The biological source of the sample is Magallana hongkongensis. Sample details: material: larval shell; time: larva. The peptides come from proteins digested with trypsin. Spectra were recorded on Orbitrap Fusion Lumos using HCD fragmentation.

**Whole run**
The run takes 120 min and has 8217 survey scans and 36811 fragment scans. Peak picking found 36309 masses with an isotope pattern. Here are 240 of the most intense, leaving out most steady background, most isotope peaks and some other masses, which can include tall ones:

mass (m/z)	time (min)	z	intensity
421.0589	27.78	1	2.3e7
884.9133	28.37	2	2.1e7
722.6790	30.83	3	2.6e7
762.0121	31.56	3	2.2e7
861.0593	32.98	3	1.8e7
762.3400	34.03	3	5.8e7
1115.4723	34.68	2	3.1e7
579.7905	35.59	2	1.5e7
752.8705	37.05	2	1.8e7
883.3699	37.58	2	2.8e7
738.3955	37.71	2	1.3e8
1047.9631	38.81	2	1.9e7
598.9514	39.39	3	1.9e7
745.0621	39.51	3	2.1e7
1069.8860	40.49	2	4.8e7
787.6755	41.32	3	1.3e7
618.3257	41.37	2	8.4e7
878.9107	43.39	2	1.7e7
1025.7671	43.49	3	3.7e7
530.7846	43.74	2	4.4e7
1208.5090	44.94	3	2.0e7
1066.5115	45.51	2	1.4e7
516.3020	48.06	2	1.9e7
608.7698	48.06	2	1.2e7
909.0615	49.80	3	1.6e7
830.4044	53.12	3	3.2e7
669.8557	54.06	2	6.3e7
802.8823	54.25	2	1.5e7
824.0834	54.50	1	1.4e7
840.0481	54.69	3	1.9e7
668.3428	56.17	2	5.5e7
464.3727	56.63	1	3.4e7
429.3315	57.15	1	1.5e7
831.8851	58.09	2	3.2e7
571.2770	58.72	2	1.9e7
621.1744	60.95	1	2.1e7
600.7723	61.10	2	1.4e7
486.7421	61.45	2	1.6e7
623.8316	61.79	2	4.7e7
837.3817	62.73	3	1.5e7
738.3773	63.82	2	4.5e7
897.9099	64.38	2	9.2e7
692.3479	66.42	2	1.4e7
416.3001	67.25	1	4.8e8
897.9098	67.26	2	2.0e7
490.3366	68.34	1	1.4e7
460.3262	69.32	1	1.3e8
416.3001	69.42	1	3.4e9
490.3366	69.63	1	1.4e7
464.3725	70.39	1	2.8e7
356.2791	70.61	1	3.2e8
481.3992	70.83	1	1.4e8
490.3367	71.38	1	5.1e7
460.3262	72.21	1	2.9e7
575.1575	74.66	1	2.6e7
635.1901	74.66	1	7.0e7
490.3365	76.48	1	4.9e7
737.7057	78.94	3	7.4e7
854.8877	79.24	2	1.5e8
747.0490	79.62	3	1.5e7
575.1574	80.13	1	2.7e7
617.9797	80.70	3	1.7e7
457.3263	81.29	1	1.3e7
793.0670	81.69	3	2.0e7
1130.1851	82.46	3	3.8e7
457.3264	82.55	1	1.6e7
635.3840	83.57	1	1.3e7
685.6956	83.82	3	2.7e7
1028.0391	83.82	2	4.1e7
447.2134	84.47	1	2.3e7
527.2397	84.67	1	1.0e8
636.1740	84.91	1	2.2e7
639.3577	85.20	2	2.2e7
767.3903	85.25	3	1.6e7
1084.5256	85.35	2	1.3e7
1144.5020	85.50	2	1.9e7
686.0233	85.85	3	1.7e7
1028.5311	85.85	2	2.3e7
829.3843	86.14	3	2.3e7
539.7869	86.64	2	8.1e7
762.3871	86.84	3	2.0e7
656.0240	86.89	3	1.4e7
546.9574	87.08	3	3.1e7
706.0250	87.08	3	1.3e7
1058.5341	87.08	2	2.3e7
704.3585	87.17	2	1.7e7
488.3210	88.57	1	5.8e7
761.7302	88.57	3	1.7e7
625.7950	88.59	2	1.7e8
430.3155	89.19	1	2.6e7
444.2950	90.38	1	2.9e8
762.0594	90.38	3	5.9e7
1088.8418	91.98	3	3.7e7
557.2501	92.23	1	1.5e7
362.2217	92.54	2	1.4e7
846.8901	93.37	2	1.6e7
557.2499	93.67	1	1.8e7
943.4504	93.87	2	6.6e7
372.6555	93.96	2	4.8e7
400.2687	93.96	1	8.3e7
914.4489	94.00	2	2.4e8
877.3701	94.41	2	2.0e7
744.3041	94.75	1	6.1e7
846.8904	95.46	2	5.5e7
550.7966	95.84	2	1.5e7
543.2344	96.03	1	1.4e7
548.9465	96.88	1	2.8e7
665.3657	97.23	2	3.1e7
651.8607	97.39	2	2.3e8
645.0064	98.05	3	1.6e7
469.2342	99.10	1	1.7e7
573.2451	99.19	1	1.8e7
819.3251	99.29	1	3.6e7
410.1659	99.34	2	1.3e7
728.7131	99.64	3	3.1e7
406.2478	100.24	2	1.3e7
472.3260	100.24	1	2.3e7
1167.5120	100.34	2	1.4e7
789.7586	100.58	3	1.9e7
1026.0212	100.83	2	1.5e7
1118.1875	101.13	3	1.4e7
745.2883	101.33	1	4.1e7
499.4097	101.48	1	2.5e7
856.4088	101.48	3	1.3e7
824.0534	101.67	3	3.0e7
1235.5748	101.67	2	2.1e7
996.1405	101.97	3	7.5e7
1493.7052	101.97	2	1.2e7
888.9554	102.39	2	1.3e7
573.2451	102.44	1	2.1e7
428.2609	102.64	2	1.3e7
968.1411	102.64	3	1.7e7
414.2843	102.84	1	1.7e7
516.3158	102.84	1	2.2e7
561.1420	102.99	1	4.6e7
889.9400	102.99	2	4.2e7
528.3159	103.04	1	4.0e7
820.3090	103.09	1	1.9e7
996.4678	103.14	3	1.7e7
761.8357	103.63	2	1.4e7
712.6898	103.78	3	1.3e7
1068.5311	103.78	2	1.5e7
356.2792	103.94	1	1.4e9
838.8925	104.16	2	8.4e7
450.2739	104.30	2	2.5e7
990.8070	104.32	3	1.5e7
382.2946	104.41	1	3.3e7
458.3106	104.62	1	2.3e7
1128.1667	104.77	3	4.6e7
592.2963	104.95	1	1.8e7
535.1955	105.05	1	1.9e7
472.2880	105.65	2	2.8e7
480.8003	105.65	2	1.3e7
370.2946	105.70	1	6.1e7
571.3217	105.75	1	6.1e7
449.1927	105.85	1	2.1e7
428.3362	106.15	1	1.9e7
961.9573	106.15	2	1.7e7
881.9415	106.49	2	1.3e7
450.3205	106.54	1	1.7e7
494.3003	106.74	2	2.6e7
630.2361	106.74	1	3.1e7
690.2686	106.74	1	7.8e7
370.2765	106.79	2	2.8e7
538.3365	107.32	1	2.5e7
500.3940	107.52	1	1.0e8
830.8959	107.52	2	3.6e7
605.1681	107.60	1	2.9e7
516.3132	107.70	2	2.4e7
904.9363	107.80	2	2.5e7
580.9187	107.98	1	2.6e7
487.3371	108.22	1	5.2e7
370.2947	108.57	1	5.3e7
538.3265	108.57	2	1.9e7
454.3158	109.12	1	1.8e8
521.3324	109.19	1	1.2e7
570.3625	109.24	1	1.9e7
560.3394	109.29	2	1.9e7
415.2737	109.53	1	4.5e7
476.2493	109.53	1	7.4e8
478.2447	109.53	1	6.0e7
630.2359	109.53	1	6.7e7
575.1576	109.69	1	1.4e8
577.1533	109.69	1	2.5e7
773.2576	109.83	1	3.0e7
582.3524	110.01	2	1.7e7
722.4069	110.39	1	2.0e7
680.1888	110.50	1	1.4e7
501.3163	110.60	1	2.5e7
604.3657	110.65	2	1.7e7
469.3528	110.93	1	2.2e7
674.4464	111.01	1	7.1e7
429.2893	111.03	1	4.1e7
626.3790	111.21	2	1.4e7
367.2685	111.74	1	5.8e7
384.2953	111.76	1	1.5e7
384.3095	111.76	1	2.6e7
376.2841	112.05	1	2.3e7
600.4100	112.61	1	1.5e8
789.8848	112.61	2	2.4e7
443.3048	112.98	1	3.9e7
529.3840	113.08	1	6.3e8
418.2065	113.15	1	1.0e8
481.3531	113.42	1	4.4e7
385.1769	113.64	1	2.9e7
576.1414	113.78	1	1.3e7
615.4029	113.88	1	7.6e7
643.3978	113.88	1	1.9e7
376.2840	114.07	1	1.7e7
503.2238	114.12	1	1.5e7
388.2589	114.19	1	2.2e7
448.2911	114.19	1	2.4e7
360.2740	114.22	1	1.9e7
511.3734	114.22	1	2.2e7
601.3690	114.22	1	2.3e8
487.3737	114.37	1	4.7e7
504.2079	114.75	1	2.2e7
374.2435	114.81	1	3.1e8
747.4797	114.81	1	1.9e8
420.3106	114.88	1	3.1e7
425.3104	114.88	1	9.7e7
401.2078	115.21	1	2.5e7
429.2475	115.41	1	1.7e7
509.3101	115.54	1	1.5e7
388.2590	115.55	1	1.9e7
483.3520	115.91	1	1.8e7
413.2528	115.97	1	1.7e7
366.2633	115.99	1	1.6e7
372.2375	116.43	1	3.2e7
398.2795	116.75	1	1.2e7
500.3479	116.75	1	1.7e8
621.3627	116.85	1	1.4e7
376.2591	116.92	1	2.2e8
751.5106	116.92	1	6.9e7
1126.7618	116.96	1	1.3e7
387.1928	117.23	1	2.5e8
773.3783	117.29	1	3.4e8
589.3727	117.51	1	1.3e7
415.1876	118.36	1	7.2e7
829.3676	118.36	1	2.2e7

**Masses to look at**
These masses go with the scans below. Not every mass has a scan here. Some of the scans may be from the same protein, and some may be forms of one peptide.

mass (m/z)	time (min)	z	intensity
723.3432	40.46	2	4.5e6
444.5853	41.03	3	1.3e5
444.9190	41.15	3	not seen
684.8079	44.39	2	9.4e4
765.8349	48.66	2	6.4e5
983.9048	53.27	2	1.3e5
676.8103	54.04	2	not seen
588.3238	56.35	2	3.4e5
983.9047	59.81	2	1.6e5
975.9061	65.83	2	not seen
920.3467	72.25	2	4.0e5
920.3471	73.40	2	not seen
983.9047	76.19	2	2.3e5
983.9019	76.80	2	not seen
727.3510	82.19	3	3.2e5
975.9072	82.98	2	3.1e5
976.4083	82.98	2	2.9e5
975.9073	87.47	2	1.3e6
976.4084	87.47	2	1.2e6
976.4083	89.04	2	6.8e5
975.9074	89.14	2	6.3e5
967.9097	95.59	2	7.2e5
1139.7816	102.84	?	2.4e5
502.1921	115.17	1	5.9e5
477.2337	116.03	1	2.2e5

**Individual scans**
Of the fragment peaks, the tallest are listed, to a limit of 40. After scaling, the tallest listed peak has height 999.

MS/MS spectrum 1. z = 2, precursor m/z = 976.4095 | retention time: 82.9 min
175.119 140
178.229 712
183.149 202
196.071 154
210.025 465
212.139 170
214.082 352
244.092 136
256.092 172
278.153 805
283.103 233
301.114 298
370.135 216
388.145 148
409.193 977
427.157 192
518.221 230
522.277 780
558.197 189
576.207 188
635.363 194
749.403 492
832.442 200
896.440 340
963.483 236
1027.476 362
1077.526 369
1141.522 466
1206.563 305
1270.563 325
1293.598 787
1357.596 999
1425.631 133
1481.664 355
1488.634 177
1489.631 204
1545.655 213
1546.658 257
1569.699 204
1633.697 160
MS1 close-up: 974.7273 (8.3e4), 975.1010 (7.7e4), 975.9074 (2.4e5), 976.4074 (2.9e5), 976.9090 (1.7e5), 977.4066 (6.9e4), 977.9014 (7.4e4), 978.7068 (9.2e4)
Ion assignments: 278.153: y2 +MK, 635.363: y5 +MLL, 749.403: y6 +N, 896.440: y7 +M[Oxidation], 1027.476: y8 +M, 1141.522: y9 +N, 1270.563: y10 +E, 1357.596: y11 +S, 1488.634: y12 +M, 1545.655: y13 +G, 832.442: y7-CH4SO, 963.483: y8-CH4SO, 1077.526: y9-CH4SO, 1206.563: y10-CH4SO, 1293.598: y11-CH4SO, 1481.664: y13-CH4SO, 214.082: b3-H2O, 301.114: b4-H2O, 388.145: b5-H2O, 576.207: b7-H2O, 1489.631: y12 M+1, 1546.658: y13 M+1
Call: GSSSSGMSENMM[Oxidation]NMLLMK via the M+1 peak
Estimated confidence: very likely, 95%
Alternative assignments: -
Protein: Uncharacterized protein (A0A8W8N436, Magallana gigas)

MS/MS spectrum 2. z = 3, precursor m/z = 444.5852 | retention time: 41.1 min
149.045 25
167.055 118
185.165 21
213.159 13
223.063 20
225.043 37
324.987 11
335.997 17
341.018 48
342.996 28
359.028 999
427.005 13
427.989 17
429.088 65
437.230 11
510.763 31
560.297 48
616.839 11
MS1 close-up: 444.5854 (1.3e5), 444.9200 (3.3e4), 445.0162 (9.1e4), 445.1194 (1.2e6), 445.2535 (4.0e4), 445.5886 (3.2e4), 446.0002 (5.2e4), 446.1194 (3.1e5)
Ion assignments: 437.230: y8++, 510.763: y9++ +F, 560.297: y10++ +V, 616.839: y11++ +L, 213.159: b2 +VL, 185.165: a2
Call: VLVFLEEGGGRR
Estimated confidence: very likely, 90%
Alternative assignments: -
Protein: Uncharacterized protein (CGI_10011711, K1PIE3, Magallana gigas)

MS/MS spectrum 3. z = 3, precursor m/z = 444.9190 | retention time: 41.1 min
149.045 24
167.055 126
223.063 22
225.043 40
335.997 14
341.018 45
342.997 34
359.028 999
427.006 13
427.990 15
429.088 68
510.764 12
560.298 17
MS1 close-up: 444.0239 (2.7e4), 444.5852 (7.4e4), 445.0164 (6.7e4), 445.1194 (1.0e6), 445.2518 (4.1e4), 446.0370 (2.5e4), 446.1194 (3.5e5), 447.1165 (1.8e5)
Ion assignments: 510.764: y9++, 560.298: y10++ +V
Call: VLVFLEEGGGRR via the M+1 peak
Estimated confidence: toss-up, 60%
Alternative assignments: -
Protein: Uncharacterized protein (CGI_10011711, K1PIE3, Magallana gigas), if the peptide is right

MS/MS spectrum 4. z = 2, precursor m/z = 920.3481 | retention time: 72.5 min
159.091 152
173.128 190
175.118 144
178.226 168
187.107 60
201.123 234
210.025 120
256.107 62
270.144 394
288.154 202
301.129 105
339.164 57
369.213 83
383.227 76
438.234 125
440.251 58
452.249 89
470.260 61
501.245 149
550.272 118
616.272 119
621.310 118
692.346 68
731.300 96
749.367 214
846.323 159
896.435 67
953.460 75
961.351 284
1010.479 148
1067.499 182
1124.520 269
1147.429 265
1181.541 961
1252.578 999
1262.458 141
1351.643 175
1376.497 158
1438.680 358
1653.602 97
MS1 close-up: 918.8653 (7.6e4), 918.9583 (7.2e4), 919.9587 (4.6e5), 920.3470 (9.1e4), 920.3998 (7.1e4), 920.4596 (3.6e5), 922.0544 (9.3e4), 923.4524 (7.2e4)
Ion assignments: 175.118: y1 +R, 501.245: y3 +YY, 616.272: y4 +D, 731.300: y5 +D, 846.323: y6 +D, 961.351: y7 +D, 1147.429: y8 +W, 1262.458: y9 +D, 1376.497: y10 +N, 1653.602: y13 +GGY, 301.129: b3 +WGG, 159.091: imm. W
Call: WGGYNDWDDDDYYR
Estimated confidence: near certain, 99%
Alternative assignments: -
Protein: Uncharacterized protein (CGI_10027216, K1QYQ9, Magallana gigas)

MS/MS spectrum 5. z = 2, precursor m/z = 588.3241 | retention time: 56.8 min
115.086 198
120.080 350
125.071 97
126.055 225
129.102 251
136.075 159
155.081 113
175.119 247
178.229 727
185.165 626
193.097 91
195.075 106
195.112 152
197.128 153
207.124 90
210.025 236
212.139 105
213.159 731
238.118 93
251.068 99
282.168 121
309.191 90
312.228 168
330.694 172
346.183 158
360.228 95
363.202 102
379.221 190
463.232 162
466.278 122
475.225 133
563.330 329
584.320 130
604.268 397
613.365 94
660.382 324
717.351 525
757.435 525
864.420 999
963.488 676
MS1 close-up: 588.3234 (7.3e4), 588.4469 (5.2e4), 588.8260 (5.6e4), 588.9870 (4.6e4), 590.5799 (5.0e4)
Ion assignments: 175.119: y1 +R, 346.183: y4 +GGG, 475.225: y5 +E, 238.118: y5++, 604.268: y6 +E, 717.351: y7 +L, 864.420: y8 +F, 963.488: y9 +V, 213.159: b2 +VL, 312.228: b3 +V, 185.165: a2, 360.228: internal LVF, 120.080: imm. F
Call: VLVFLEEGGGR
Estimated confidence: near certain, 99%
Alternative assignments: -
Protein: Uncharacterized protein (CGI_10011711, K1PIE3, Magallana gigas)

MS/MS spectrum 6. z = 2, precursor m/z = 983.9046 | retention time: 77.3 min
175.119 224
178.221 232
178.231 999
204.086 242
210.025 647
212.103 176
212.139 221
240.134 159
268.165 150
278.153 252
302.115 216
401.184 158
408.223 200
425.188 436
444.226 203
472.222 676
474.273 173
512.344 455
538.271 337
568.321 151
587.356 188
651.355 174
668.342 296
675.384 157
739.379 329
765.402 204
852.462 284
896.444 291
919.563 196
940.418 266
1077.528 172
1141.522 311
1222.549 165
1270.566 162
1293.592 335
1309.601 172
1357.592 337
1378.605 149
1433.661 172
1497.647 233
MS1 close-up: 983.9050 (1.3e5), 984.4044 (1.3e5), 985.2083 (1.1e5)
Ion assignments: 278.153: y2 +MK, 651.355: y5 +M[Oxidation]LL, 765.402: y6 +N, 896.444: y7 +M, 1141.522: y9 +NM, 1270.566: y10 +E, 1357.592: y11 +S, 587.356: y5-CH4SO, 1077.528: y9-CH4SO, 1293.592: y11-CH4SO, 1497.647: y13-CH4SO
Call: GSSSSGM[Oxidation]SENMMNM[Oxidation]LLMK
Estimated confidence: very likely, 85%
Alternative assignments: -
Protein: Uncharacterized protein (A0A8W8N436, Magallana gigas)

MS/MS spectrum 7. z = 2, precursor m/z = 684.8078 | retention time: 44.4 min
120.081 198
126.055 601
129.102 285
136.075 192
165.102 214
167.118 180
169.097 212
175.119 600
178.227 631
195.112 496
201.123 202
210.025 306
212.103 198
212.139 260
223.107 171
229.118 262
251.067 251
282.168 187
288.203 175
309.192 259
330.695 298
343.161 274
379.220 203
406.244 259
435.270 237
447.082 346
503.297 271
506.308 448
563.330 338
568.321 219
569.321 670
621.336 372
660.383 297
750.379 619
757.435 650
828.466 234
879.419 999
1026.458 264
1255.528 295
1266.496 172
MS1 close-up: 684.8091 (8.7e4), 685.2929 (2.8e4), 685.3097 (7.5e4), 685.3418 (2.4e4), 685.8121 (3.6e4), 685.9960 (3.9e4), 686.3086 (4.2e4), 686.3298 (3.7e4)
Ion assignments: 175.119: y1 +R, 288.203: y2 +L, 435.270: y3 +F, 506.308: y4 +A, 621.336: y5 +D, 750.379: y6 +E, 879.419: y7 +E, 1026.458: y8 +M[Oxidation], 1255.528: y10 +DN, 229.118: b2 +ID, 343.161: b3 +N, 201.123: a2, 120.081: imm. F
Call: IDNM[Oxidation]EEDAFLR
Estimated confidence: near certain, 99%
Alternative assignments: -
Protein: C-type lectin domain-containing protein (A0A8W8MZQ6, Magallana gigas)

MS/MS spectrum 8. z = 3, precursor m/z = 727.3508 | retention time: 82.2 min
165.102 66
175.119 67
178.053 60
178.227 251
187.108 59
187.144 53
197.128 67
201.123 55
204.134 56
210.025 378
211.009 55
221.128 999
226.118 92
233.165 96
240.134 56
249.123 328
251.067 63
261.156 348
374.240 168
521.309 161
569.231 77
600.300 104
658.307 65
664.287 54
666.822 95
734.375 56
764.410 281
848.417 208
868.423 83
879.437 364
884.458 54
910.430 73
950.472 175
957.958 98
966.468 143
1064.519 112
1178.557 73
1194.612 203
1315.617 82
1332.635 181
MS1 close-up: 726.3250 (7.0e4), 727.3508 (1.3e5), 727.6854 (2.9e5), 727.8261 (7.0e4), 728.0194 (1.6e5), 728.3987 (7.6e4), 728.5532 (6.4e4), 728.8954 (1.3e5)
Ion assignments: 204.134: y2 +GK, 261.156: y3 +G, 374.240: y4 +I, 521.309: y5 +F, 764.410: y7 +GW, 879.437: y8 +D, 950.472: y9 +A, 1064.519: y10 +N, 1178.557: y11 +N, 1332.635: y13 +PG, 666.822: y13++, 966.468: y18++, 249.123: b2 +TF, 734.375: b6, 848.417: b7 +N, 187.108: y2-NH3, 1315.617: y13-NH3, 658.307: y13-NH3++, 957.958: y18-NH3++, 221.128: a2, 569.231: internal PGNNAD
Call: TFLDKENPGNNADGWFIGGK
Estimated confidence: near certain, 99%
Alternative assignments: -
Protein: C-type lectin domain-containing protein (A0A8W8MZQ6, Magallana gigas)

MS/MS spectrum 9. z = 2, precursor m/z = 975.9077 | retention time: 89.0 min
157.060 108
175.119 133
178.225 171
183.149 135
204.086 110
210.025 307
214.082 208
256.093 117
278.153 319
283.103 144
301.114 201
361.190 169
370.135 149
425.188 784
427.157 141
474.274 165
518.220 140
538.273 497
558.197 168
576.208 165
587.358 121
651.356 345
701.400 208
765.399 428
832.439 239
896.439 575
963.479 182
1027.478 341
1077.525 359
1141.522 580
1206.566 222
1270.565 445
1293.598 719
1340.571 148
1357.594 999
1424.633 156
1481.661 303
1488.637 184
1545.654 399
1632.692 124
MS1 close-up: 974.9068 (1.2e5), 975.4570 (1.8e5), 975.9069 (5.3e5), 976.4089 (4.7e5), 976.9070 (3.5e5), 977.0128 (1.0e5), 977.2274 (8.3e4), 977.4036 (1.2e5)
Compared with scan 6, the neutral mass is about 15.99 Da lighter. Recurring here: that scan's y2, y5, y6, y7, y9, y10 and y11.
Ion assignments: 278.153: y2 +MK, 651.356: y5 +M[Oxidation]LL, 765.399: y6 +N, 896.439: y7 +M, 1027.478: y8 +M, 1141.522: y9 +N, 1270.565: y10 +E, 1357.594: y11 +S, 1488.637: y12 +M, 1545.654: y13 +G, 1632.692: y14 +S, 587.358: y5-CH4SO, 701.400: y6-CH4SO, 832.439: y7-CH4SO, 963.479: y8-CH4SO, 1077.525: y9-CH4SO, 1206.566: y10-CH4SO, 1293.598: y11-CH4SO, 1340.571: y11-NH3, 1424.633: y12-CH4SO, 1481.661: y13-CH4SO, 214.082: b3-H2O, 301.114: b4-H2O, 576.208: b7-H2O
Call: GSSSSGMSENMMNM[Oxidation]LLMK
Estimated confidence: very likely, 90%
Alternative assignments: -
Protein: Uncharacterized protein (A0A8W8N436, Magallana gigas)

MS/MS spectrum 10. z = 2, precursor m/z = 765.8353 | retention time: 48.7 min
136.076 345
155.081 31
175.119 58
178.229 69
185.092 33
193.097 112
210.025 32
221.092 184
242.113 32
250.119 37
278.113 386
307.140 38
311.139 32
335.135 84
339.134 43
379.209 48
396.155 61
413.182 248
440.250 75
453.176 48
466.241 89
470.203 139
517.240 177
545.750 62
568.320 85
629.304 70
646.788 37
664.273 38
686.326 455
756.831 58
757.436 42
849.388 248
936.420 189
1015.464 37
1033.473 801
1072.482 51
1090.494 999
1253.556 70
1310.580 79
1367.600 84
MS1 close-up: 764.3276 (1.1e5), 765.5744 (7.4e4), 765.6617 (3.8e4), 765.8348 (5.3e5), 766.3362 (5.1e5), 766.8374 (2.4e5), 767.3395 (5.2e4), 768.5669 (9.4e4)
Ion assignments: 175.119: y1 +R, 379.209: y3 +GF, 466.241: y4 +S, 629.304: y5 +Y, 686.326: y6 +G, 849.388: y7 +Y, 936.420: y8 +S, 1033.473: y9 +P, 517.240: y9++, 1090.494: y10 +G, 545.750: y10++, 1253.556: y11 +Y, 1310.580: y12 +G, 1367.600: y13 +G, 221.092: b2 +YG, 278.113: b3 +G, 1015.464: y9-H2O, 1072.482: y10-H2O, 646.788: y12-H2O++, 664.273: b7-H2O, 193.097: a2, 250.119: a3, 756.831: prec-H2O++, 155.081: internal GP, 185.092: internal PS, 242.113: internal GPS, 335.135: internal GGYG, 136.076: imm. Y
Call: YGGYGPSYGYSGFR
Estimated confidence: near certain, 99%
Alternative assignments: -
Protein: Uncharacterized protein (CGI_10027216, K1QYQ9, Magallana gigas)

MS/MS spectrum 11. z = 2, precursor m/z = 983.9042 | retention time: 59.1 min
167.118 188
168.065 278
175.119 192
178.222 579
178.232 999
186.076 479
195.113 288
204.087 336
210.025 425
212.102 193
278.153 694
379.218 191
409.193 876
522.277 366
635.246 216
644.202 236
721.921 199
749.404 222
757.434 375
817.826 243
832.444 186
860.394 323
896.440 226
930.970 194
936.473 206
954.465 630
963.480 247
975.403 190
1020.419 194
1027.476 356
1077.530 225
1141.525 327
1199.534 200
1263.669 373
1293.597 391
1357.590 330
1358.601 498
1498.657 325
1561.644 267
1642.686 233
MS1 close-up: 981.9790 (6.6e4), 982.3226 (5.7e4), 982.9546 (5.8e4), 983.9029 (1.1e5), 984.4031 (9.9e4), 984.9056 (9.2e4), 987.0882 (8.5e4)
Same precursor as scan 6, but 18 min earlier. A modification may sit on another residue here, which would move the fragments between the two sites. Shared peaks include scan 6's y2, y7, y9 and y11.
Ion assignments: 278.153: y2 +MK, 749.404: y6, 896.440: y7 +M[Oxidation], 1027.476: y8 +M, 1141.525: y9 +N, 1357.590: y11 +SE, 1561.644: y13 +GM[Oxidation], 832.444: y7-CH4SO, 963.480: y8-CH4SO, 1077.530: y9-CH4SO, 1293.597: y11-CH4SO, 975.403: prec-NH3++, 1358.601: y11 M+1
Call: GSSSSGM[Oxidation]SENMM[Oxidation]NMLLMK
Estimated confidence: likely, 80%
Alternative assignments: GSSSSGM[Oxidation]SENMMNM[Oxidation]LLMK (long shot, 5%)
Protein: Uncharacterized protein (A0A8W8N436, Magallana gigas)

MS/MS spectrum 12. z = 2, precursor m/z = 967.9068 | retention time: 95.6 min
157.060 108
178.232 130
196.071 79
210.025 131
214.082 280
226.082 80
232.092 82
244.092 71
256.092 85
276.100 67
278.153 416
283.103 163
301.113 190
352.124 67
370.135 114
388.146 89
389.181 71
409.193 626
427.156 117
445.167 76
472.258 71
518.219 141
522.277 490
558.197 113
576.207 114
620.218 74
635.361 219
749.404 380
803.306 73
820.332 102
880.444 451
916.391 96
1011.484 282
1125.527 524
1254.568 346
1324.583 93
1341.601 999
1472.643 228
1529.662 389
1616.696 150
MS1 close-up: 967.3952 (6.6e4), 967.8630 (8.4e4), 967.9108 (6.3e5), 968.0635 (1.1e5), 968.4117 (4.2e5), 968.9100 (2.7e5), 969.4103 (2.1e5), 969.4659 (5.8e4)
Against scan 9, this peptide measures about 16.00 Da lighter. The peaks in common include scan 9's y2. Shifted by that mass: scan 9's y5 to 635.361, y6 to 749.404, y7 to 880.444, y8 to 1011.484, y9 to 1125.527.
Ion assignments: 278.153: y2 +MK, 635.361: y5 +MLL, 749.404: y6 +N, 880.444: y7 +M, 1011.484: y8 +M, 1125.527: y9 +N, 1254.568: y10 +E, 1341.601: y11 +S, 1472.643: y12 +M, 1529.662: y13 +G, 1616.696: y14 +S, 232.092: b3 +GSS, 1324.583: y11-NH3, 214.082: b3-H2O, 301.113: b4-H2O, 388.146: b5-H2O, 445.167: b6-H2O, 576.207: b7-H2O, 226.082: internal EN-H2O, 244.092: internal EN, 276.100: internal SGM, 472.258: internal NMLL
Call: GSSSSGMSENMMNMLLMK
Estimated confidence: near certain, 98%
Alternative assignments: -
Protein: Uncharacterized protein (A0A8W8N436, Magallana gigas)

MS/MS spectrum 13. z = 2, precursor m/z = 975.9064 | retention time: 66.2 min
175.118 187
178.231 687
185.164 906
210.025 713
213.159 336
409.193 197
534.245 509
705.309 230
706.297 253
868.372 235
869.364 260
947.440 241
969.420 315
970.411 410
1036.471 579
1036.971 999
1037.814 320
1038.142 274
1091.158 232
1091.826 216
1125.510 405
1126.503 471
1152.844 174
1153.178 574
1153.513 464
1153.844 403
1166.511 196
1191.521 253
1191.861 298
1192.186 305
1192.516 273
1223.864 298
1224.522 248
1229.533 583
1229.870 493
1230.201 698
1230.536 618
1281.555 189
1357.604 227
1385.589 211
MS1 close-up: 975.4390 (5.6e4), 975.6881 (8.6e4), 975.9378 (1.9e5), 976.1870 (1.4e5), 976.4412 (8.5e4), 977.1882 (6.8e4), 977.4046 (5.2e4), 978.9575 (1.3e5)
Ion assignments: 1357.604: y11
Call: GSSSSGMSENM[Oxidation]MNMLLMK
Estimated confidence: long shot, 15%
Alternative assignments: GSSSSGMSENMMNM[Oxidation]LLMK (long shot, 15%); GSSSSGMSENMM[Oxidation]NMLLMK (long shot, 10%); GSSSSGMSENMMNMLLM[Oxidation]K (long shot, 10%)
Protein: Uncharacterized protein (A0A8W8N436, Magallana gigas), if the peptide is right

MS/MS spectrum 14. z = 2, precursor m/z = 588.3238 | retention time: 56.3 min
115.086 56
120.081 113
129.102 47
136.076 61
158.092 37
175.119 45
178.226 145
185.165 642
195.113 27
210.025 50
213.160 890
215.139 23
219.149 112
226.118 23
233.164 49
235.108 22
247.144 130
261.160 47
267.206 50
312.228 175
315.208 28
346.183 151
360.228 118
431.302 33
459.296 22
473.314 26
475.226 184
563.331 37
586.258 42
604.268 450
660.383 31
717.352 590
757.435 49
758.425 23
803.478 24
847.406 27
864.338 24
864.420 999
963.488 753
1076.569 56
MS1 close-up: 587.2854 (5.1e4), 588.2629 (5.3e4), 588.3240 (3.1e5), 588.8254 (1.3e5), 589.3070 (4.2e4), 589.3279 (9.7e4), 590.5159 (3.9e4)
The same precursor as scan 5. Shared peaks include scan 5's b3, y1, y4, y5, y6, y7, y8 and y9.
Ion assignments: 175.119: y1 +R, 346.183: y4 +GGG, 475.226: y5 +E, 604.268: y6 +E, 717.352: y7 +L, 864.420: y8 +F, 963.488: y9 +V, 1076.569: y10 +L, 213.160: b2 +VL, 312.228: b3 +V, 459.296: b4 +F, 158.092: y1-NH3, 586.258: y6-H2O, 185.165: a2, 431.302: a4, 219.149: internal VF-CO, 233.164: internal FL-CO, 247.144: internal VF, 261.160: internal FL, 360.228: internal LVF, 473.314: internal LVFL, 120.081: imm. F
Call: VLVFLEEGGGR
Estimated confidence: near certain, 99%
Alternative assignments: -
Protein: Uncharacterized protein (CGI_10011711, K1PIE3, Magallana gigas)

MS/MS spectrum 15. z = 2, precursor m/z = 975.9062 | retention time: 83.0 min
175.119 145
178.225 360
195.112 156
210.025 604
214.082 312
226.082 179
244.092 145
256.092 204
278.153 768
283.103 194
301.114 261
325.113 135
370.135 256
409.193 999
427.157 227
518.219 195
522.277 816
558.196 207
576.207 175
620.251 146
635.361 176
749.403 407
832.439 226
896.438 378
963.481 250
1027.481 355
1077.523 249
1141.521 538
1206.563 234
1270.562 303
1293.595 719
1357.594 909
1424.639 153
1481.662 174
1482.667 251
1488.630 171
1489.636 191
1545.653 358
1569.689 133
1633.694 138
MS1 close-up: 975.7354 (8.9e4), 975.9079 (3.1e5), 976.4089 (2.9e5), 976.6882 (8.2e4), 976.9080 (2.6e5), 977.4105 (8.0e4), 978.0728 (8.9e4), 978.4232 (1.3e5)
Same precursor as scan 9, but 6 min earlier. A modification may sit on another residue here, which would move the fragments between the two sites. Recurring here: scan 9's y2, y7, y8, y9, y10, y11, y12 and y13.
Ion assignments: 278.153: y2 +MK, 635.361: y5 +MLL, 749.403: y6 +N, 896.438: y7 +M[Oxidation], 1027.481: y8 +M, 1141.521: y9 +N, 1270.562: y10 +E, 1357.594: y11 +S, 1488.630: y12 +M, 1545.653: y13 +G, 832.439: y7-CH4SO, 963.481: y8-CH4SO, 1077.523: y9-CH4SO, 1206.563: y10-CH4SO, 1293.595: y11-CH4SO, 1424.639: y12-CH4SO, 1481.662: y13-CH4SO, 214.082: b3-H2O, 301.114: b4-H2O, 576.207: b7-H2O, 1482.667: y13-CH4SO M+1, 1489.636: y12 M+1
Call: GSSSSGMSENMM[Oxidation]NMLLMK
Estimated confidence: very likely, 95%
Alternative assignments: -
Protein: Uncharacterized protein (A0A8W8N436, Magallana gigas)

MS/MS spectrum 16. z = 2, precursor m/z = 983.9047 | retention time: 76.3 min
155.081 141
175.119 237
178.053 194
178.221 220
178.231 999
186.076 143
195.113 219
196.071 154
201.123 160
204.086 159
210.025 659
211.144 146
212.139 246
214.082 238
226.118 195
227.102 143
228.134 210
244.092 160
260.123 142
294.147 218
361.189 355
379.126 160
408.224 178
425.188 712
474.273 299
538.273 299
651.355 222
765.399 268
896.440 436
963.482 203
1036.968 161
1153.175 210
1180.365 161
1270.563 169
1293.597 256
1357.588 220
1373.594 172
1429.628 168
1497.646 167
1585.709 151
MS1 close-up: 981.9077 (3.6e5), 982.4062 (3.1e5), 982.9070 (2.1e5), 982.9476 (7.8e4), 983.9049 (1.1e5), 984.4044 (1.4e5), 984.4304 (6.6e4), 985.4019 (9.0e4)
Same precursor as scan 6. A modification may sit on another residue here, which would move the fragments between the two sites. Shared peaks include scan 6's y5, y6, y7, y10 and y11.
Ion assignments: 294.147: y2 +M[Oxidation]K, 651.355: y5 +MLL, 765.399: y6 +N, 896.440: y7 +M, 1270.563: y10 +ENM, 1357.588: y11 +S, 963.482: y8-CH4SO, 1293.597: y11-CH4SO, 1497.646: y13-CH4SO, 214.082: b3-H2O
Call: GSSSSGM[Oxidation]SENMMNMLLM[Oxidation]K
Estimated confidence: very likely, 85%
Alternative assignments: -
Protein: Uncharacterized protein (A0A8W8N436, Magallana gigas)

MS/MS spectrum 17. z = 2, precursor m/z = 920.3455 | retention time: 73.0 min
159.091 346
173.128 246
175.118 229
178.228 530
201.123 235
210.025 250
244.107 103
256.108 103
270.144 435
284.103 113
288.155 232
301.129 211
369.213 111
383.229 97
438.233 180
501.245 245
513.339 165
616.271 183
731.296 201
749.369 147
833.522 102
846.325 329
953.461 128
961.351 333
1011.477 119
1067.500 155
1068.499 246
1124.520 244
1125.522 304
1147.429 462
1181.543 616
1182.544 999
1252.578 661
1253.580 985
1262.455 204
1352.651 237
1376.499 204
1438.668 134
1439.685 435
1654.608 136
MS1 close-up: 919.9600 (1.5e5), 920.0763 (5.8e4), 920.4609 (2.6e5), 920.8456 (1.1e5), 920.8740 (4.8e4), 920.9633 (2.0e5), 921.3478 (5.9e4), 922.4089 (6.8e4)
The same precursor as scan 4 and at about the same time. Recurring here: scan 4's y3, y4, y5, y6, y7, y8, y9 and y10.
Ion assignments: 175.118: y1 +R, 501.245: y3 +YY, 616.271: y4 +D, 731.296: y5 +D, 846.325: y6 +D, 961.351: y7 +D, 1147.429: y8 +W, 1262.455: y9 +D, 1376.499: y10 +N, 244.107: b2 +WG, 301.129: b3 +G, 159.091: imm. W
Call: WGGYNDWDDDDYYR
Estimated confidence: near certain, 99%
Alternative assignments: -
Protein: Uncharacterized protein (CGI_10027216, K1QYQ9, Magallana gigas)

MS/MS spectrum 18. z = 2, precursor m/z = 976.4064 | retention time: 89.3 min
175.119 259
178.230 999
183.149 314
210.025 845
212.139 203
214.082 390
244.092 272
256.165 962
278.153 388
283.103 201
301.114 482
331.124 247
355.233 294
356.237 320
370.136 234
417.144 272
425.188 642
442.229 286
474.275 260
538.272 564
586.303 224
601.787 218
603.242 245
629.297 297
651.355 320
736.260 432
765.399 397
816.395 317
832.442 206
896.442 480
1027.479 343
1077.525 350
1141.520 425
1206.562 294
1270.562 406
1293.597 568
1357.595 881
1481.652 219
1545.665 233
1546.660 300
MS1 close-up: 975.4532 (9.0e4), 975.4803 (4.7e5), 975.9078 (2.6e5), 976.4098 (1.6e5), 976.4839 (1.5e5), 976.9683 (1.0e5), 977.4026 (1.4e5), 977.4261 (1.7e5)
Ion assignments: 278.153: y2 +MK, 651.355: y5 +M[Oxidation]LL, 765.399: y6 +N, 896.442: y7 +M, 1027.479: y8 +M, 1141.520: y9 +N, 1270.562: y10 +E, 1357.595: y11 +S, 1545.665: y13 +GM, 832.442: y7-CH4SO, 1077.525: y9-CH4SO, 1206.562: y10-CH4SO, 1293.597: y11-CH4SO, 1481.652: y13-CH4SO, 214.082: b3-H2O, 301.114: b4-H2O, 331.124: internal SEN, 1546.660: y13 M+1
Call: GSSSSGMSENMMNM[Oxidation]LLMK via the M+1 peak
Estimated confidence: very likely, 95%
Alternative assignments: -
Protein: Uncharacterized protein (A0A8W8N436, Magallana gigas)

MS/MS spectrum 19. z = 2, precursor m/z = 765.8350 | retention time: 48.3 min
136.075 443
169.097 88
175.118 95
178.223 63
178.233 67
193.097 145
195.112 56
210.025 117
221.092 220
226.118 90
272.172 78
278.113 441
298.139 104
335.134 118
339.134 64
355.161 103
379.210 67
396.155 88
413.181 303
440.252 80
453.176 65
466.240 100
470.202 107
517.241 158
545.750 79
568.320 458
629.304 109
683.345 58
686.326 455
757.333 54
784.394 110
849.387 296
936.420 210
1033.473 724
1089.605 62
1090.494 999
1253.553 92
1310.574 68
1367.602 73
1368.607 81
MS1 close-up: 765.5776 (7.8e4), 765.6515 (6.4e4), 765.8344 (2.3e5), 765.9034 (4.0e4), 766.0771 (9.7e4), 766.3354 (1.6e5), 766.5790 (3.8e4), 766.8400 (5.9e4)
Same precursor as scan 10 and at about the same time. Shared peaks include that scan's y8, y9, y9++, y10, y10++, y11, y12 and y13.
Ion assignments: 175.118: y1 +R, 379.210: y3 +GF, 466.240: y4 +S, 629.304: y5 +Y, 686.326: y6 +G, 849.387: y7 +Y, 936.420: y8 +S, 1033.473: y9 +P, 517.241: y9++, 1090.494: y10 +G, 545.750: y10++, 1253.553: y11 +Y, 1310.574: y12 +G, 1367.602: y13 +G, 221.092: b2 +YG, 278.113: b3 +G, 193.097: a2, 335.134: internal GGYG, 136.075: imm. Y, 1368.607: y13 M+1
Call: YGGYGPSYGYSGFR
Estimated confidence: near certain, 99%
Alternative assignments: -
Protein: Uncharacterized protein (CGI_10027216, K1QYQ9, Magallana gigas)

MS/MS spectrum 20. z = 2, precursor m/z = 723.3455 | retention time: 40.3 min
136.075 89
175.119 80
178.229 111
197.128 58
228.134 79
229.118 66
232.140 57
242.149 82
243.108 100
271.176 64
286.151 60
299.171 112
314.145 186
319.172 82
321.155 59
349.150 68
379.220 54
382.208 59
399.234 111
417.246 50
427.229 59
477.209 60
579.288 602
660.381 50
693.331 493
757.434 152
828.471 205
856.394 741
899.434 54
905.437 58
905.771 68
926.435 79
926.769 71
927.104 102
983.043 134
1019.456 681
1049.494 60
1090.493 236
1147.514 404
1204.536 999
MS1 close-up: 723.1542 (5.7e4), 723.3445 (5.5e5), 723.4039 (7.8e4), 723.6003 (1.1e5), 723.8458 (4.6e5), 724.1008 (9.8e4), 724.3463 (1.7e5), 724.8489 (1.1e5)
Ion assignments: 175.119: y1 +R, 232.140: y2 +G, 319.172: y3 +S, 579.288: y5 +PY, 693.331: y6 +N, 856.394: y7 +Y, 1019.456: y8 +Y, 1090.493: y9 +A, 1147.514: y10 +G, 1204.536: y11 +G, 242.149: b3 +GAI, 299.171: b4 +G, 427.229: b6 +GA, 271.176: a4, 399.234: a6, 228.134: internal IGG, 349.150: internal GGAY, 136.075: imm. Y
Call: GAIGGAYYNPYSGR
Estimated confidence: near certain, 99%
Alternative assignments: -
Protein: Uncharacterized protein (CGI_10027216, K1QYQ9, Magallana gigas)

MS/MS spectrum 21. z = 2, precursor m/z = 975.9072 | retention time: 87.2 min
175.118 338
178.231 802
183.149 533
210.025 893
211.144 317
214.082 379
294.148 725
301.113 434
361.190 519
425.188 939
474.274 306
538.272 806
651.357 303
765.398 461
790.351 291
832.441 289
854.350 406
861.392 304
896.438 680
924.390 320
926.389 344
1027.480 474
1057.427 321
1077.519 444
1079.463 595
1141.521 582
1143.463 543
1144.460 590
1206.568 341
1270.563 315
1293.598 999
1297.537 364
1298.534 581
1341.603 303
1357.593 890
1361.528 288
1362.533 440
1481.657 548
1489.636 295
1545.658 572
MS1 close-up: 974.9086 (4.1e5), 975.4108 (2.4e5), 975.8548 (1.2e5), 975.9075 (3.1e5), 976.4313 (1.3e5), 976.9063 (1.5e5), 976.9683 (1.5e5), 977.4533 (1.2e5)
Same precursor as scan 9, but 2 min earlier. A modification may sit on another residue here, which would move the fragments between the two sites. The peaks in common include scan 9's y5, y6, y7, y8, y9, y10, y11 and y13.
Ion assignments: 294.148: y2 +M[Oxidation]K, 651.357: y5 +MLL, 765.398: y6 +N, 896.438: y7 +M, 1027.480: y8 +M, 1141.521: y9 +N, 1270.563: y10 +E, 1357.593: y11 +S, 1545.658: y13 +GM, 832.441: y7-CH4SO, 1077.519: y9-CH4SO, 1206.568: y10-CH4SO, 1293.598: y11-CH4SO, 1481.657: y13-CH4SO, 214.082: b3-H2O, 301.113: b4-H2O
Call: GSSSSGMSENMMNMLLM[Oxidation]K
Estimated confidence: very likely, 95%
Alternative assignments: -
Protein: Uncharacterized protein (A0A8W8N436, Magallana gigas)

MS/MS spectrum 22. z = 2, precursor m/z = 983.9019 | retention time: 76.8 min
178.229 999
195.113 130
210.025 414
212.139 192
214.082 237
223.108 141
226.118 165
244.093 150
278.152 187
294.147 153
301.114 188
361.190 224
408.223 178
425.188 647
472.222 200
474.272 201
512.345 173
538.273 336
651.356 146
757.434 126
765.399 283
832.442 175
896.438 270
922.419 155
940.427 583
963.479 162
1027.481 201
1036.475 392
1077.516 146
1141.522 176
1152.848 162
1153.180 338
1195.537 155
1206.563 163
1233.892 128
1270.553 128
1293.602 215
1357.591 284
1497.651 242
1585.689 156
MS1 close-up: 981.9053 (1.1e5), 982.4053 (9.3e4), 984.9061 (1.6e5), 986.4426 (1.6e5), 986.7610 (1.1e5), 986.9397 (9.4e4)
Ion assignments: 294.147: y2 +M[Oxidation]K, 651.356: y5 +MLL, 765.399: y6 +N, 896.438: y7 +M, 1027.481: y8 +M, 1141.522: y9 +N, 1270.553: y10 +E, 1357.591: y11 +S, 832.442: y7-CH4SO, 963.479: y8-CH4SO, 1077.516: y9-CH4SO, 1206.563: y10-CH4SO, 1293.602: y11-CH4SO, 1497.651: y13-CH4SO, 214.082: b3-H2O, 301.114: b4-H2O
Call: GSSSSGM[Oxidation]SENMMNMLLM[Oxidation]K
Estimated confidence: toss-up, 45%
Alternative assignments: GSSSSGM[Oxidation]SENMMNM[Oxidation]LLMK (toss-up, 45%)
Protein: Uncharacterized protein (A0A8W8N436, Magallana gigas)

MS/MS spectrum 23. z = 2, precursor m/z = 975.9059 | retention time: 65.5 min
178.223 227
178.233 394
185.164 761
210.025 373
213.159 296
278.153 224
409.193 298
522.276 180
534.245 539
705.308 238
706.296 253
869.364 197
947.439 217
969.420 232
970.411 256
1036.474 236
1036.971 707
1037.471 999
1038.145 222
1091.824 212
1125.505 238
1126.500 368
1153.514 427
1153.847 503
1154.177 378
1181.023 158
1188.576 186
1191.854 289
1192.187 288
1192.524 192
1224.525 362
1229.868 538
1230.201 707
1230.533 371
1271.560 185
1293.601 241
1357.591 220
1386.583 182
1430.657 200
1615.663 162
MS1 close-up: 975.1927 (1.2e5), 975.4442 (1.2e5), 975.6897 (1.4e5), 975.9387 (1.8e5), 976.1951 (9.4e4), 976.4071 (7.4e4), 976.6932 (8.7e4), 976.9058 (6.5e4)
Ion assignments: 278.153: y2 +MK, 1357.591: y11, 1293.601: y11-CH4SO, 1615.663: y14-NH3
Call: GSSSSGMSENM[Oxidation]MNMLLMK
Estimated confidence: long shot, 20%
Alternative assignments: GSSSSGMSENMM[Oxidation]NMLLMK (long shot, 20%); GSSSSGMSENMMNM[Oxidation]LLMK (long shot, 20%)
Protein: Uncharacterized protein (A0A8W8N436, Magallana gigas), if the peptide is right

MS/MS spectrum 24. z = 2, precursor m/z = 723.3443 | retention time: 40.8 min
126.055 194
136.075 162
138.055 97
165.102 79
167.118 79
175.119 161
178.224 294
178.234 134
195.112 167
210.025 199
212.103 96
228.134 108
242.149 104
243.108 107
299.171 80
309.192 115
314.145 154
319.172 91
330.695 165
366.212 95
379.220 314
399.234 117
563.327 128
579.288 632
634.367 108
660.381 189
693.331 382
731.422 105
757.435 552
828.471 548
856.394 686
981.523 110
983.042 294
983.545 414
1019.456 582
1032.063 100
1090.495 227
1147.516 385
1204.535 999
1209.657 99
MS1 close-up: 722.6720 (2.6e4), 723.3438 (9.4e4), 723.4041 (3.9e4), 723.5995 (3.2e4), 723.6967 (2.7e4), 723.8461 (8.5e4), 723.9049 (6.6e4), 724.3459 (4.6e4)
Same precursor as scan 20 and at about the same time. Shared peaks include that scan's y3, y5, y6, y7, y8, y9, y10 and y11.
Ion assignments: 175.119: y1 +R, 319.172: y3 +SG, 579.288: y5 +PY, 693.331: y6 +N, 856.394: y7 +Y, 1019.456: y8 +Y, 1090.495: y9 +A, 1147.516: y10 +G, 1204.535: y11 +G, 242.149: b3 +GAI, 299.171: b4 +G, 212.103: internal NP, 228.134: internal IGG, 136.075: imm. Y
Call: GAIGGAYYNPYSGR
Estimated confidence: near certain, 99%
Alternative assignments: -
Protein: Uncharacterized protein (CGI_10027216, K1QYQ9, Magallana gigas)

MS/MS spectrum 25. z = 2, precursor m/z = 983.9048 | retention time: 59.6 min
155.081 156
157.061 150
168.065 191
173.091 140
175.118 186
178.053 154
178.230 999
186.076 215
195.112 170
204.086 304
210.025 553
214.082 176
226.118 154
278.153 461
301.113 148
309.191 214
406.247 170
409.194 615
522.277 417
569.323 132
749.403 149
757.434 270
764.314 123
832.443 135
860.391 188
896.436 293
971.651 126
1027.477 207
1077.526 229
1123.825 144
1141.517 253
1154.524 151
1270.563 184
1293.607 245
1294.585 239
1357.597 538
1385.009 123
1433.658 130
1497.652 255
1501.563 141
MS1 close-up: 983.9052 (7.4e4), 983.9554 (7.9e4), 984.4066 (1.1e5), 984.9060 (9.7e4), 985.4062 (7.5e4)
Same precursor as scan 16, but 17 min earlier. A modification may sit on another residue here, which would move the fragments between the two sites. Shared peaks include scan 16's y7, y10 and y11.
Ion assignments: 278.153: y2 +MK, 749.403: y6, 896.436: y7 +M[Oxidation], 1027.477: y8 +M, 1141.517: y9 +N, 1270.563: y10 +E, 1357.597: y11 +S, 832.443: y7-CH4SO, 1077.526: y9-CH4SO, 1497.652: y13-CH4SO, 214.082: b3-H2O, 301.113: b4-H2O
Call: GSSSSGM[Oxidation]SENMM[Oxidation]NMLLMK
Estimated confidence: likely, 80%
Alternative assignments: -
Protein: Uncharacterized protein (A0A8W8N436, Magallana gigas), if the peptide is right

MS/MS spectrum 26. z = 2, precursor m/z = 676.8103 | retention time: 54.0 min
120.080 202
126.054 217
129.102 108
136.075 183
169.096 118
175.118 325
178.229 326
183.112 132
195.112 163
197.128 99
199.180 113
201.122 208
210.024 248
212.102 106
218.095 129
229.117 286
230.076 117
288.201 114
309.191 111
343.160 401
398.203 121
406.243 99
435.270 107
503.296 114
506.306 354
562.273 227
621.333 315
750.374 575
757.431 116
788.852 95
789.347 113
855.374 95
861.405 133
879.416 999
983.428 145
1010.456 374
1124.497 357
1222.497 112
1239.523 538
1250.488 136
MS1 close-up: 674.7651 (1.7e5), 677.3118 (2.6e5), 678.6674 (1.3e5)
Compared with scan 7, this peptide measures about 16.00 Da lighter. Shared peaks include scan 7's b3, y1, y2, y3, y4, y5, y6 and y7. Shifted by that mass: that scan's y8 to 1010.456, y10 to 1239.523.
Ion assignments: 175.118: y1 +R, 288.201: y2 +L, 435.270: y3 +F, 506.306: y4 +A, 621.333: y5 +D, 750.374: y6 +E, 879.416: y7 +E, 1010.456: y8 +M, 1124.497: y9 +N, 1239.523: y10 +D, 229.117: b2 +ID, 343.160: b3 +N, 861.405: y7-H2O, 1222.497: y10-NH3, 201.122: a2, 230.076: internal DN, 120.080: imm. F
Call: IDNMEEDAFLR
Estimated confidence: near certain, 99%
Alternative assignments: -
Protein: C-type lectin domain-containing protein (A0A8W8MZQ6, Magallana gigas)

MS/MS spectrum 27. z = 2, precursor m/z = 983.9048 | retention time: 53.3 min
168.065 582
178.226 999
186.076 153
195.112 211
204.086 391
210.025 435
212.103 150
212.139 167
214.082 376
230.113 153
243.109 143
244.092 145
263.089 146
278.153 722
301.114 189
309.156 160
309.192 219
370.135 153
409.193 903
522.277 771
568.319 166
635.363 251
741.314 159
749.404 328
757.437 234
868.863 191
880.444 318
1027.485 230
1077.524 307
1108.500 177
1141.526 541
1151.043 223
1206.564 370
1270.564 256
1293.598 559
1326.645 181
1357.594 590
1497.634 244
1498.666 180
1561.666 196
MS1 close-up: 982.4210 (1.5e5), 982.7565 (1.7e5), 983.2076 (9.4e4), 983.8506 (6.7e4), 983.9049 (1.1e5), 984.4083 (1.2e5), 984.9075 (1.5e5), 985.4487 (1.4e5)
Same precursor as scan 6, but 24 min earlier. A modification may sit on another residue here, which would move the fragments between the two sites. Shared peaks include scan 6's y2, y9, y10 and y11.
Ion assignments: 278.153: y2 +MK, 635.363: y5 +MLL, 749.404: y6 +N, 880.444: y7 +M, 1027.485: y8 +M[Oxidation], 1141.526: y9 +N, 1270.564: y10 +E, 1357.594: y11 +S, 1561.666: y13 +GM[Oxidation], 1077.524: y9-CH4SO, 1206.564: y10-CH4SO, 1293.598: y11-CH4SO, 214.082: b3-H2O, 301.114: b4-H2O
Call: GSSSSGM[Oxidation]SENM[Oxidation]MNMLLMK
Estimated confidence: very likely, 90%
Alternative assignments: -
Protein: Uncharacterized protein (A0A8W8N436, Magallana gigas)

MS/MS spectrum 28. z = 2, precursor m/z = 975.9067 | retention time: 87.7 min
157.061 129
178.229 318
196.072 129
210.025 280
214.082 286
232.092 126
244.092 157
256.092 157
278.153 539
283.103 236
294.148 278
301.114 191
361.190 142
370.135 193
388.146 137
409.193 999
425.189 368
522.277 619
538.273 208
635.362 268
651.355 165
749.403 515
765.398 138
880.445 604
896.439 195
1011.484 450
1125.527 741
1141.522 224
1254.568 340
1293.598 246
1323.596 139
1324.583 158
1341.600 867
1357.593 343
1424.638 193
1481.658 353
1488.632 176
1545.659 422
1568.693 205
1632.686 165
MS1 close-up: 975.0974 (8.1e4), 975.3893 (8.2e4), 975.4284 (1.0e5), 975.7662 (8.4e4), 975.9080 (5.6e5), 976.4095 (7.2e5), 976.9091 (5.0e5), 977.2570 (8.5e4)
The same precursor as scan 15, but 5 min later. A modification may sit on another residue here, which would move the fragments between the two sites. Shared peaks include scan 15's y2, y5, y6, y12 and y13.
Ion assignments: 278.153: y2 +MK, 635.362: y5 +MLL, 749.403: y6 +N, 880.445: y7 +M, 1011.484: y8 +M, 1125.527: y9 +N, 1254.568: y10 +E, 1341.600: y11 +S, 1488.632: y12 +M[Oxidation], 1545.659: y13 +G, 1632.686: y14 +S, 232.092: b3 +GSS, 1323.596: y11-H2O, 1324.583: y11-NH3, 1424.638: y12-CH4SO, 1481.658: y13-CH4SO, 1568.693: y14-CH4SO, 214.082: b3-H2O, 301.114: b4-H2O, 388.146: b5-H2O, 244.092: internal EN
Call: GSSSSGM[Oxidation]SENMMNMLLMK
Estimated confidence: very likely, 95%
Alternative assignments: -
Protein: Uncharacterized protein (A0A8W8N436, Magallana gigas)

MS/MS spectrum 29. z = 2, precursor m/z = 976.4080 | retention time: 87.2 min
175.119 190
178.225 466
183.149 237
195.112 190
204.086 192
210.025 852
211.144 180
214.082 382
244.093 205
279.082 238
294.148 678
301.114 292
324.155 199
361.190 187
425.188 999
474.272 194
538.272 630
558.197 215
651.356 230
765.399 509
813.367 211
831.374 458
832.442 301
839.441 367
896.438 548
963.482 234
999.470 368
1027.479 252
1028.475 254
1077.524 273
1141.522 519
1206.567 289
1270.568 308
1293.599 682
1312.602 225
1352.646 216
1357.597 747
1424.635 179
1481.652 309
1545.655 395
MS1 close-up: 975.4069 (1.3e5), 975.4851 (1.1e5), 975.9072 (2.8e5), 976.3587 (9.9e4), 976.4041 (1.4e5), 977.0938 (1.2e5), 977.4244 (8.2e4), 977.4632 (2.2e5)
Ion assignments: 294.148: y2 +M[Oxidation]K, 651.356: y5 +MLL, 765.399: y6 +N, 896.438: y7 +M, 1027.479: y8 +M, 1141.522: y9 +N, 1270.568: y10 +E, 1357.597: y11 +S, 1545.655: y13 +GM, 832.442: y7-CH4SO, 963.482: y8-CH4SO, 1077.524: y9-CH4SO, 1206.567: y10-CH4SO, 1293.599: y11-CH4SO, 1424.635: y12-CH4SO, 1481.652: y13-CH4SO, 214.082: b3-H2O, 301.114: b4-H2O, 1028.475: y8 M+1
Call: GSSSSGMSENMMNMLLM[Oxidation]K via the M+1 peak
Estimated confidence: very likely, 95%
Alternative assignments: -
Protein: Uncharacterized protein (A0A8W8N436, Magallana gigas)

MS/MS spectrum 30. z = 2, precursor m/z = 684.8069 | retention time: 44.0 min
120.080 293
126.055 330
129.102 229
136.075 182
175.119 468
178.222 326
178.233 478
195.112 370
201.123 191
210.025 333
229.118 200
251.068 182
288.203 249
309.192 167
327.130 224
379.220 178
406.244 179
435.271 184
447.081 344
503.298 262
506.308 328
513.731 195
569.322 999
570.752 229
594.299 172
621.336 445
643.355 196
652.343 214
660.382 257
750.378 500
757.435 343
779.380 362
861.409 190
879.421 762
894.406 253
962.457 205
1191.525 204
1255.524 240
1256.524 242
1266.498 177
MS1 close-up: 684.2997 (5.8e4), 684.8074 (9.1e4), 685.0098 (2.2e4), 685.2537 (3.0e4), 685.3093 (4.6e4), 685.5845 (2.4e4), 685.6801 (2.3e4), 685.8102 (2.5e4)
Same precursor as scan 7 and at about the same time. The peaks in common include scan 7's y1, y2, y3, y4, y5, y6, y7 and y10.
Ion assignments: 175.119: y1 +R, 288.203: y2 +L, 435.271: y3 +F, 506.308: y4 +A, 621.336: y5 +D, 750.378: y6 +E, 879.421: y7 +E, 513.731: y8++ +M[Oxidation], 570.752: y9++ +N, 1255.524: y10 +D, 229.118: b2 +ID, 861.409: y7-H2O, 962.457: y8-CH4SO, 1191.525: y10-CH4SO, 201.123: a2, 120.080: imm. F, 1256.524: y10 M+1
Call: IDNM[Oxidation]EEDAFLR
Estimated confidence: near certain, 99%
Alternative assignments: -
Protein: C-type lectin domain-containing protein (A0A8W8MZQ6, Magallana gigas)

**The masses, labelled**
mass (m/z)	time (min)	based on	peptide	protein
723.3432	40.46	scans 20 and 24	GAIGGAYYNPYSGR	Uncharacterized protein (K1QYQ9)
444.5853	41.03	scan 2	VLVFLEEGGGRR	Uncharacterized protein (K1PIE3)
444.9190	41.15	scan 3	VLVFLEEGGGRR via the M+1 peak (uncertain)	Uncharacterized protein (K1PIE3), if the peptide is right
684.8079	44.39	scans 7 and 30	IDNM[Oxidation]EEDAFLR	C-type lectin domain-containing protein (A0A8W8MZQ6)
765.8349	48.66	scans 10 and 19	YGGYGPSYGYSGFR	Uncharacterized protein (K1QYQ9)
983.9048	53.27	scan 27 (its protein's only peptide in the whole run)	GSSSSGM[Oxidation]SENM[Oxidation]MNMLLMK	Uncharacterized protein (A0A8W8N436) (rests on one peptide)
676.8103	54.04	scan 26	IDNMEEDAFLR	C-type lectin domain-containing protein (A0A8W8MZQ6)
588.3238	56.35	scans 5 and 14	VLVFLEEGGGR	Uncharacterized protein (K1PIE3)
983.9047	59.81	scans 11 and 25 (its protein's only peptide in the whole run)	GSSSSGM[Oxidation]SENMM[Oxidation]NMLLMK (uncertain)	Uncharacterized protein (A0A8W8N436), if the peptide is right (rests on one peptide)
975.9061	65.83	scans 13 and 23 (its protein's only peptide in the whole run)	GSSSSGMSENM[Oxidation]MNMLLMK (only a guess)	Uncharacterized protein (A0A8W8N436), if the peptide is right (rests on one peptide)
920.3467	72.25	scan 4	WGGYNDWDDDDYYR	Uncharacterized protein (K1QYQ9)
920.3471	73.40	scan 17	WGGYNDWDDDDYYR	Uncharacterized protein (K1QYQ9)
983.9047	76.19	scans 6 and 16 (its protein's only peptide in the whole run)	GSSSSGM[Oxidation]SENMMNMLLM[Oxidation]K	Uncharacterized protein (A0A8W8N436) (rests on one peptide)
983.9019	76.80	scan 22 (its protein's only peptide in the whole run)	GSSSSGM[Oxidation]SENMMNMLLM[Oxidation]K (site uncertain)	Uncharacterized protein (A0A8W8N436) (rests on one peptide)
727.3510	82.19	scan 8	TFLDKENPGNNADGWFIGGK	C-type lectin domain-containing protein (A0A8W8MZQ6)
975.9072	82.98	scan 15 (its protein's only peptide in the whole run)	GSSSSGMSENMM[Oxidation]NMLLMK	Uncharacterized protein (A0A8W8N436) (rests on one peptide)
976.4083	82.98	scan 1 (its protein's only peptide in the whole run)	GSSSSGMSENMM[Oxidation]NMLLMK via the M+1 peak	Uncharacterized protein (A0A8W8N436) (rests on one peptide)
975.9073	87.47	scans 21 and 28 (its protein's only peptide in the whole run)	GSSSSGM[Oxidation]SENMMNMLLMK	Uncharacterized protein (A0A8W8N436) (rests on one peptide)
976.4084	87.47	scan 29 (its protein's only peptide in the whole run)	GSSSSGMSENMMNMLLM[Oxidation]K via the M+1 peak	Uncharacterized protein (A0A8W8N436) (rests on one peptide)
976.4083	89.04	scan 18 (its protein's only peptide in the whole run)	GSSSSGMSENMMNM[Oxidation]LLMK via the M+1 peak	Uncharacterized protein (A0A8W8N436) (rests on one peptide)
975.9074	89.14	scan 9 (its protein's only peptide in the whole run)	GSSSSGMSENMMNM[Oxidation]LLMK	Uncharacterized protein (A0A8W8N436) (rests on one peptide)
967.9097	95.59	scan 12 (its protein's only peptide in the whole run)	GSSSSGMSENMMNMLLMK	Uncharacterized protein (A0A8W8N436) (rests on one peptide)
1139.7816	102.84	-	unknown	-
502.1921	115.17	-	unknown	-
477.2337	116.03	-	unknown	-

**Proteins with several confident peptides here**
- Scans 2, 5 and 14: 2 peptides of Uncharacterized protein (CGI_10011711, K1PIE3, Magallana gigas). These scans cover residues 30-41 of its 183 residues. Scan 3 may belong here too.
- Scans 4, 10, 17, 19, 20 and 24: 3 peptides of Uncharacterized protein (CGI_10027216, K1QYQ9, Magallana gigas). These scans cover residues 26-39, 68-81 and 138-151 of its 463 residues.
- Scans 7, 8, 26 and 30: 2 peptides of C-type lectin domain-containing protein (A0A8W8MZQ6, Magallana gigas). These scans cover residues 9-28 and 152-162 of its 567 residues.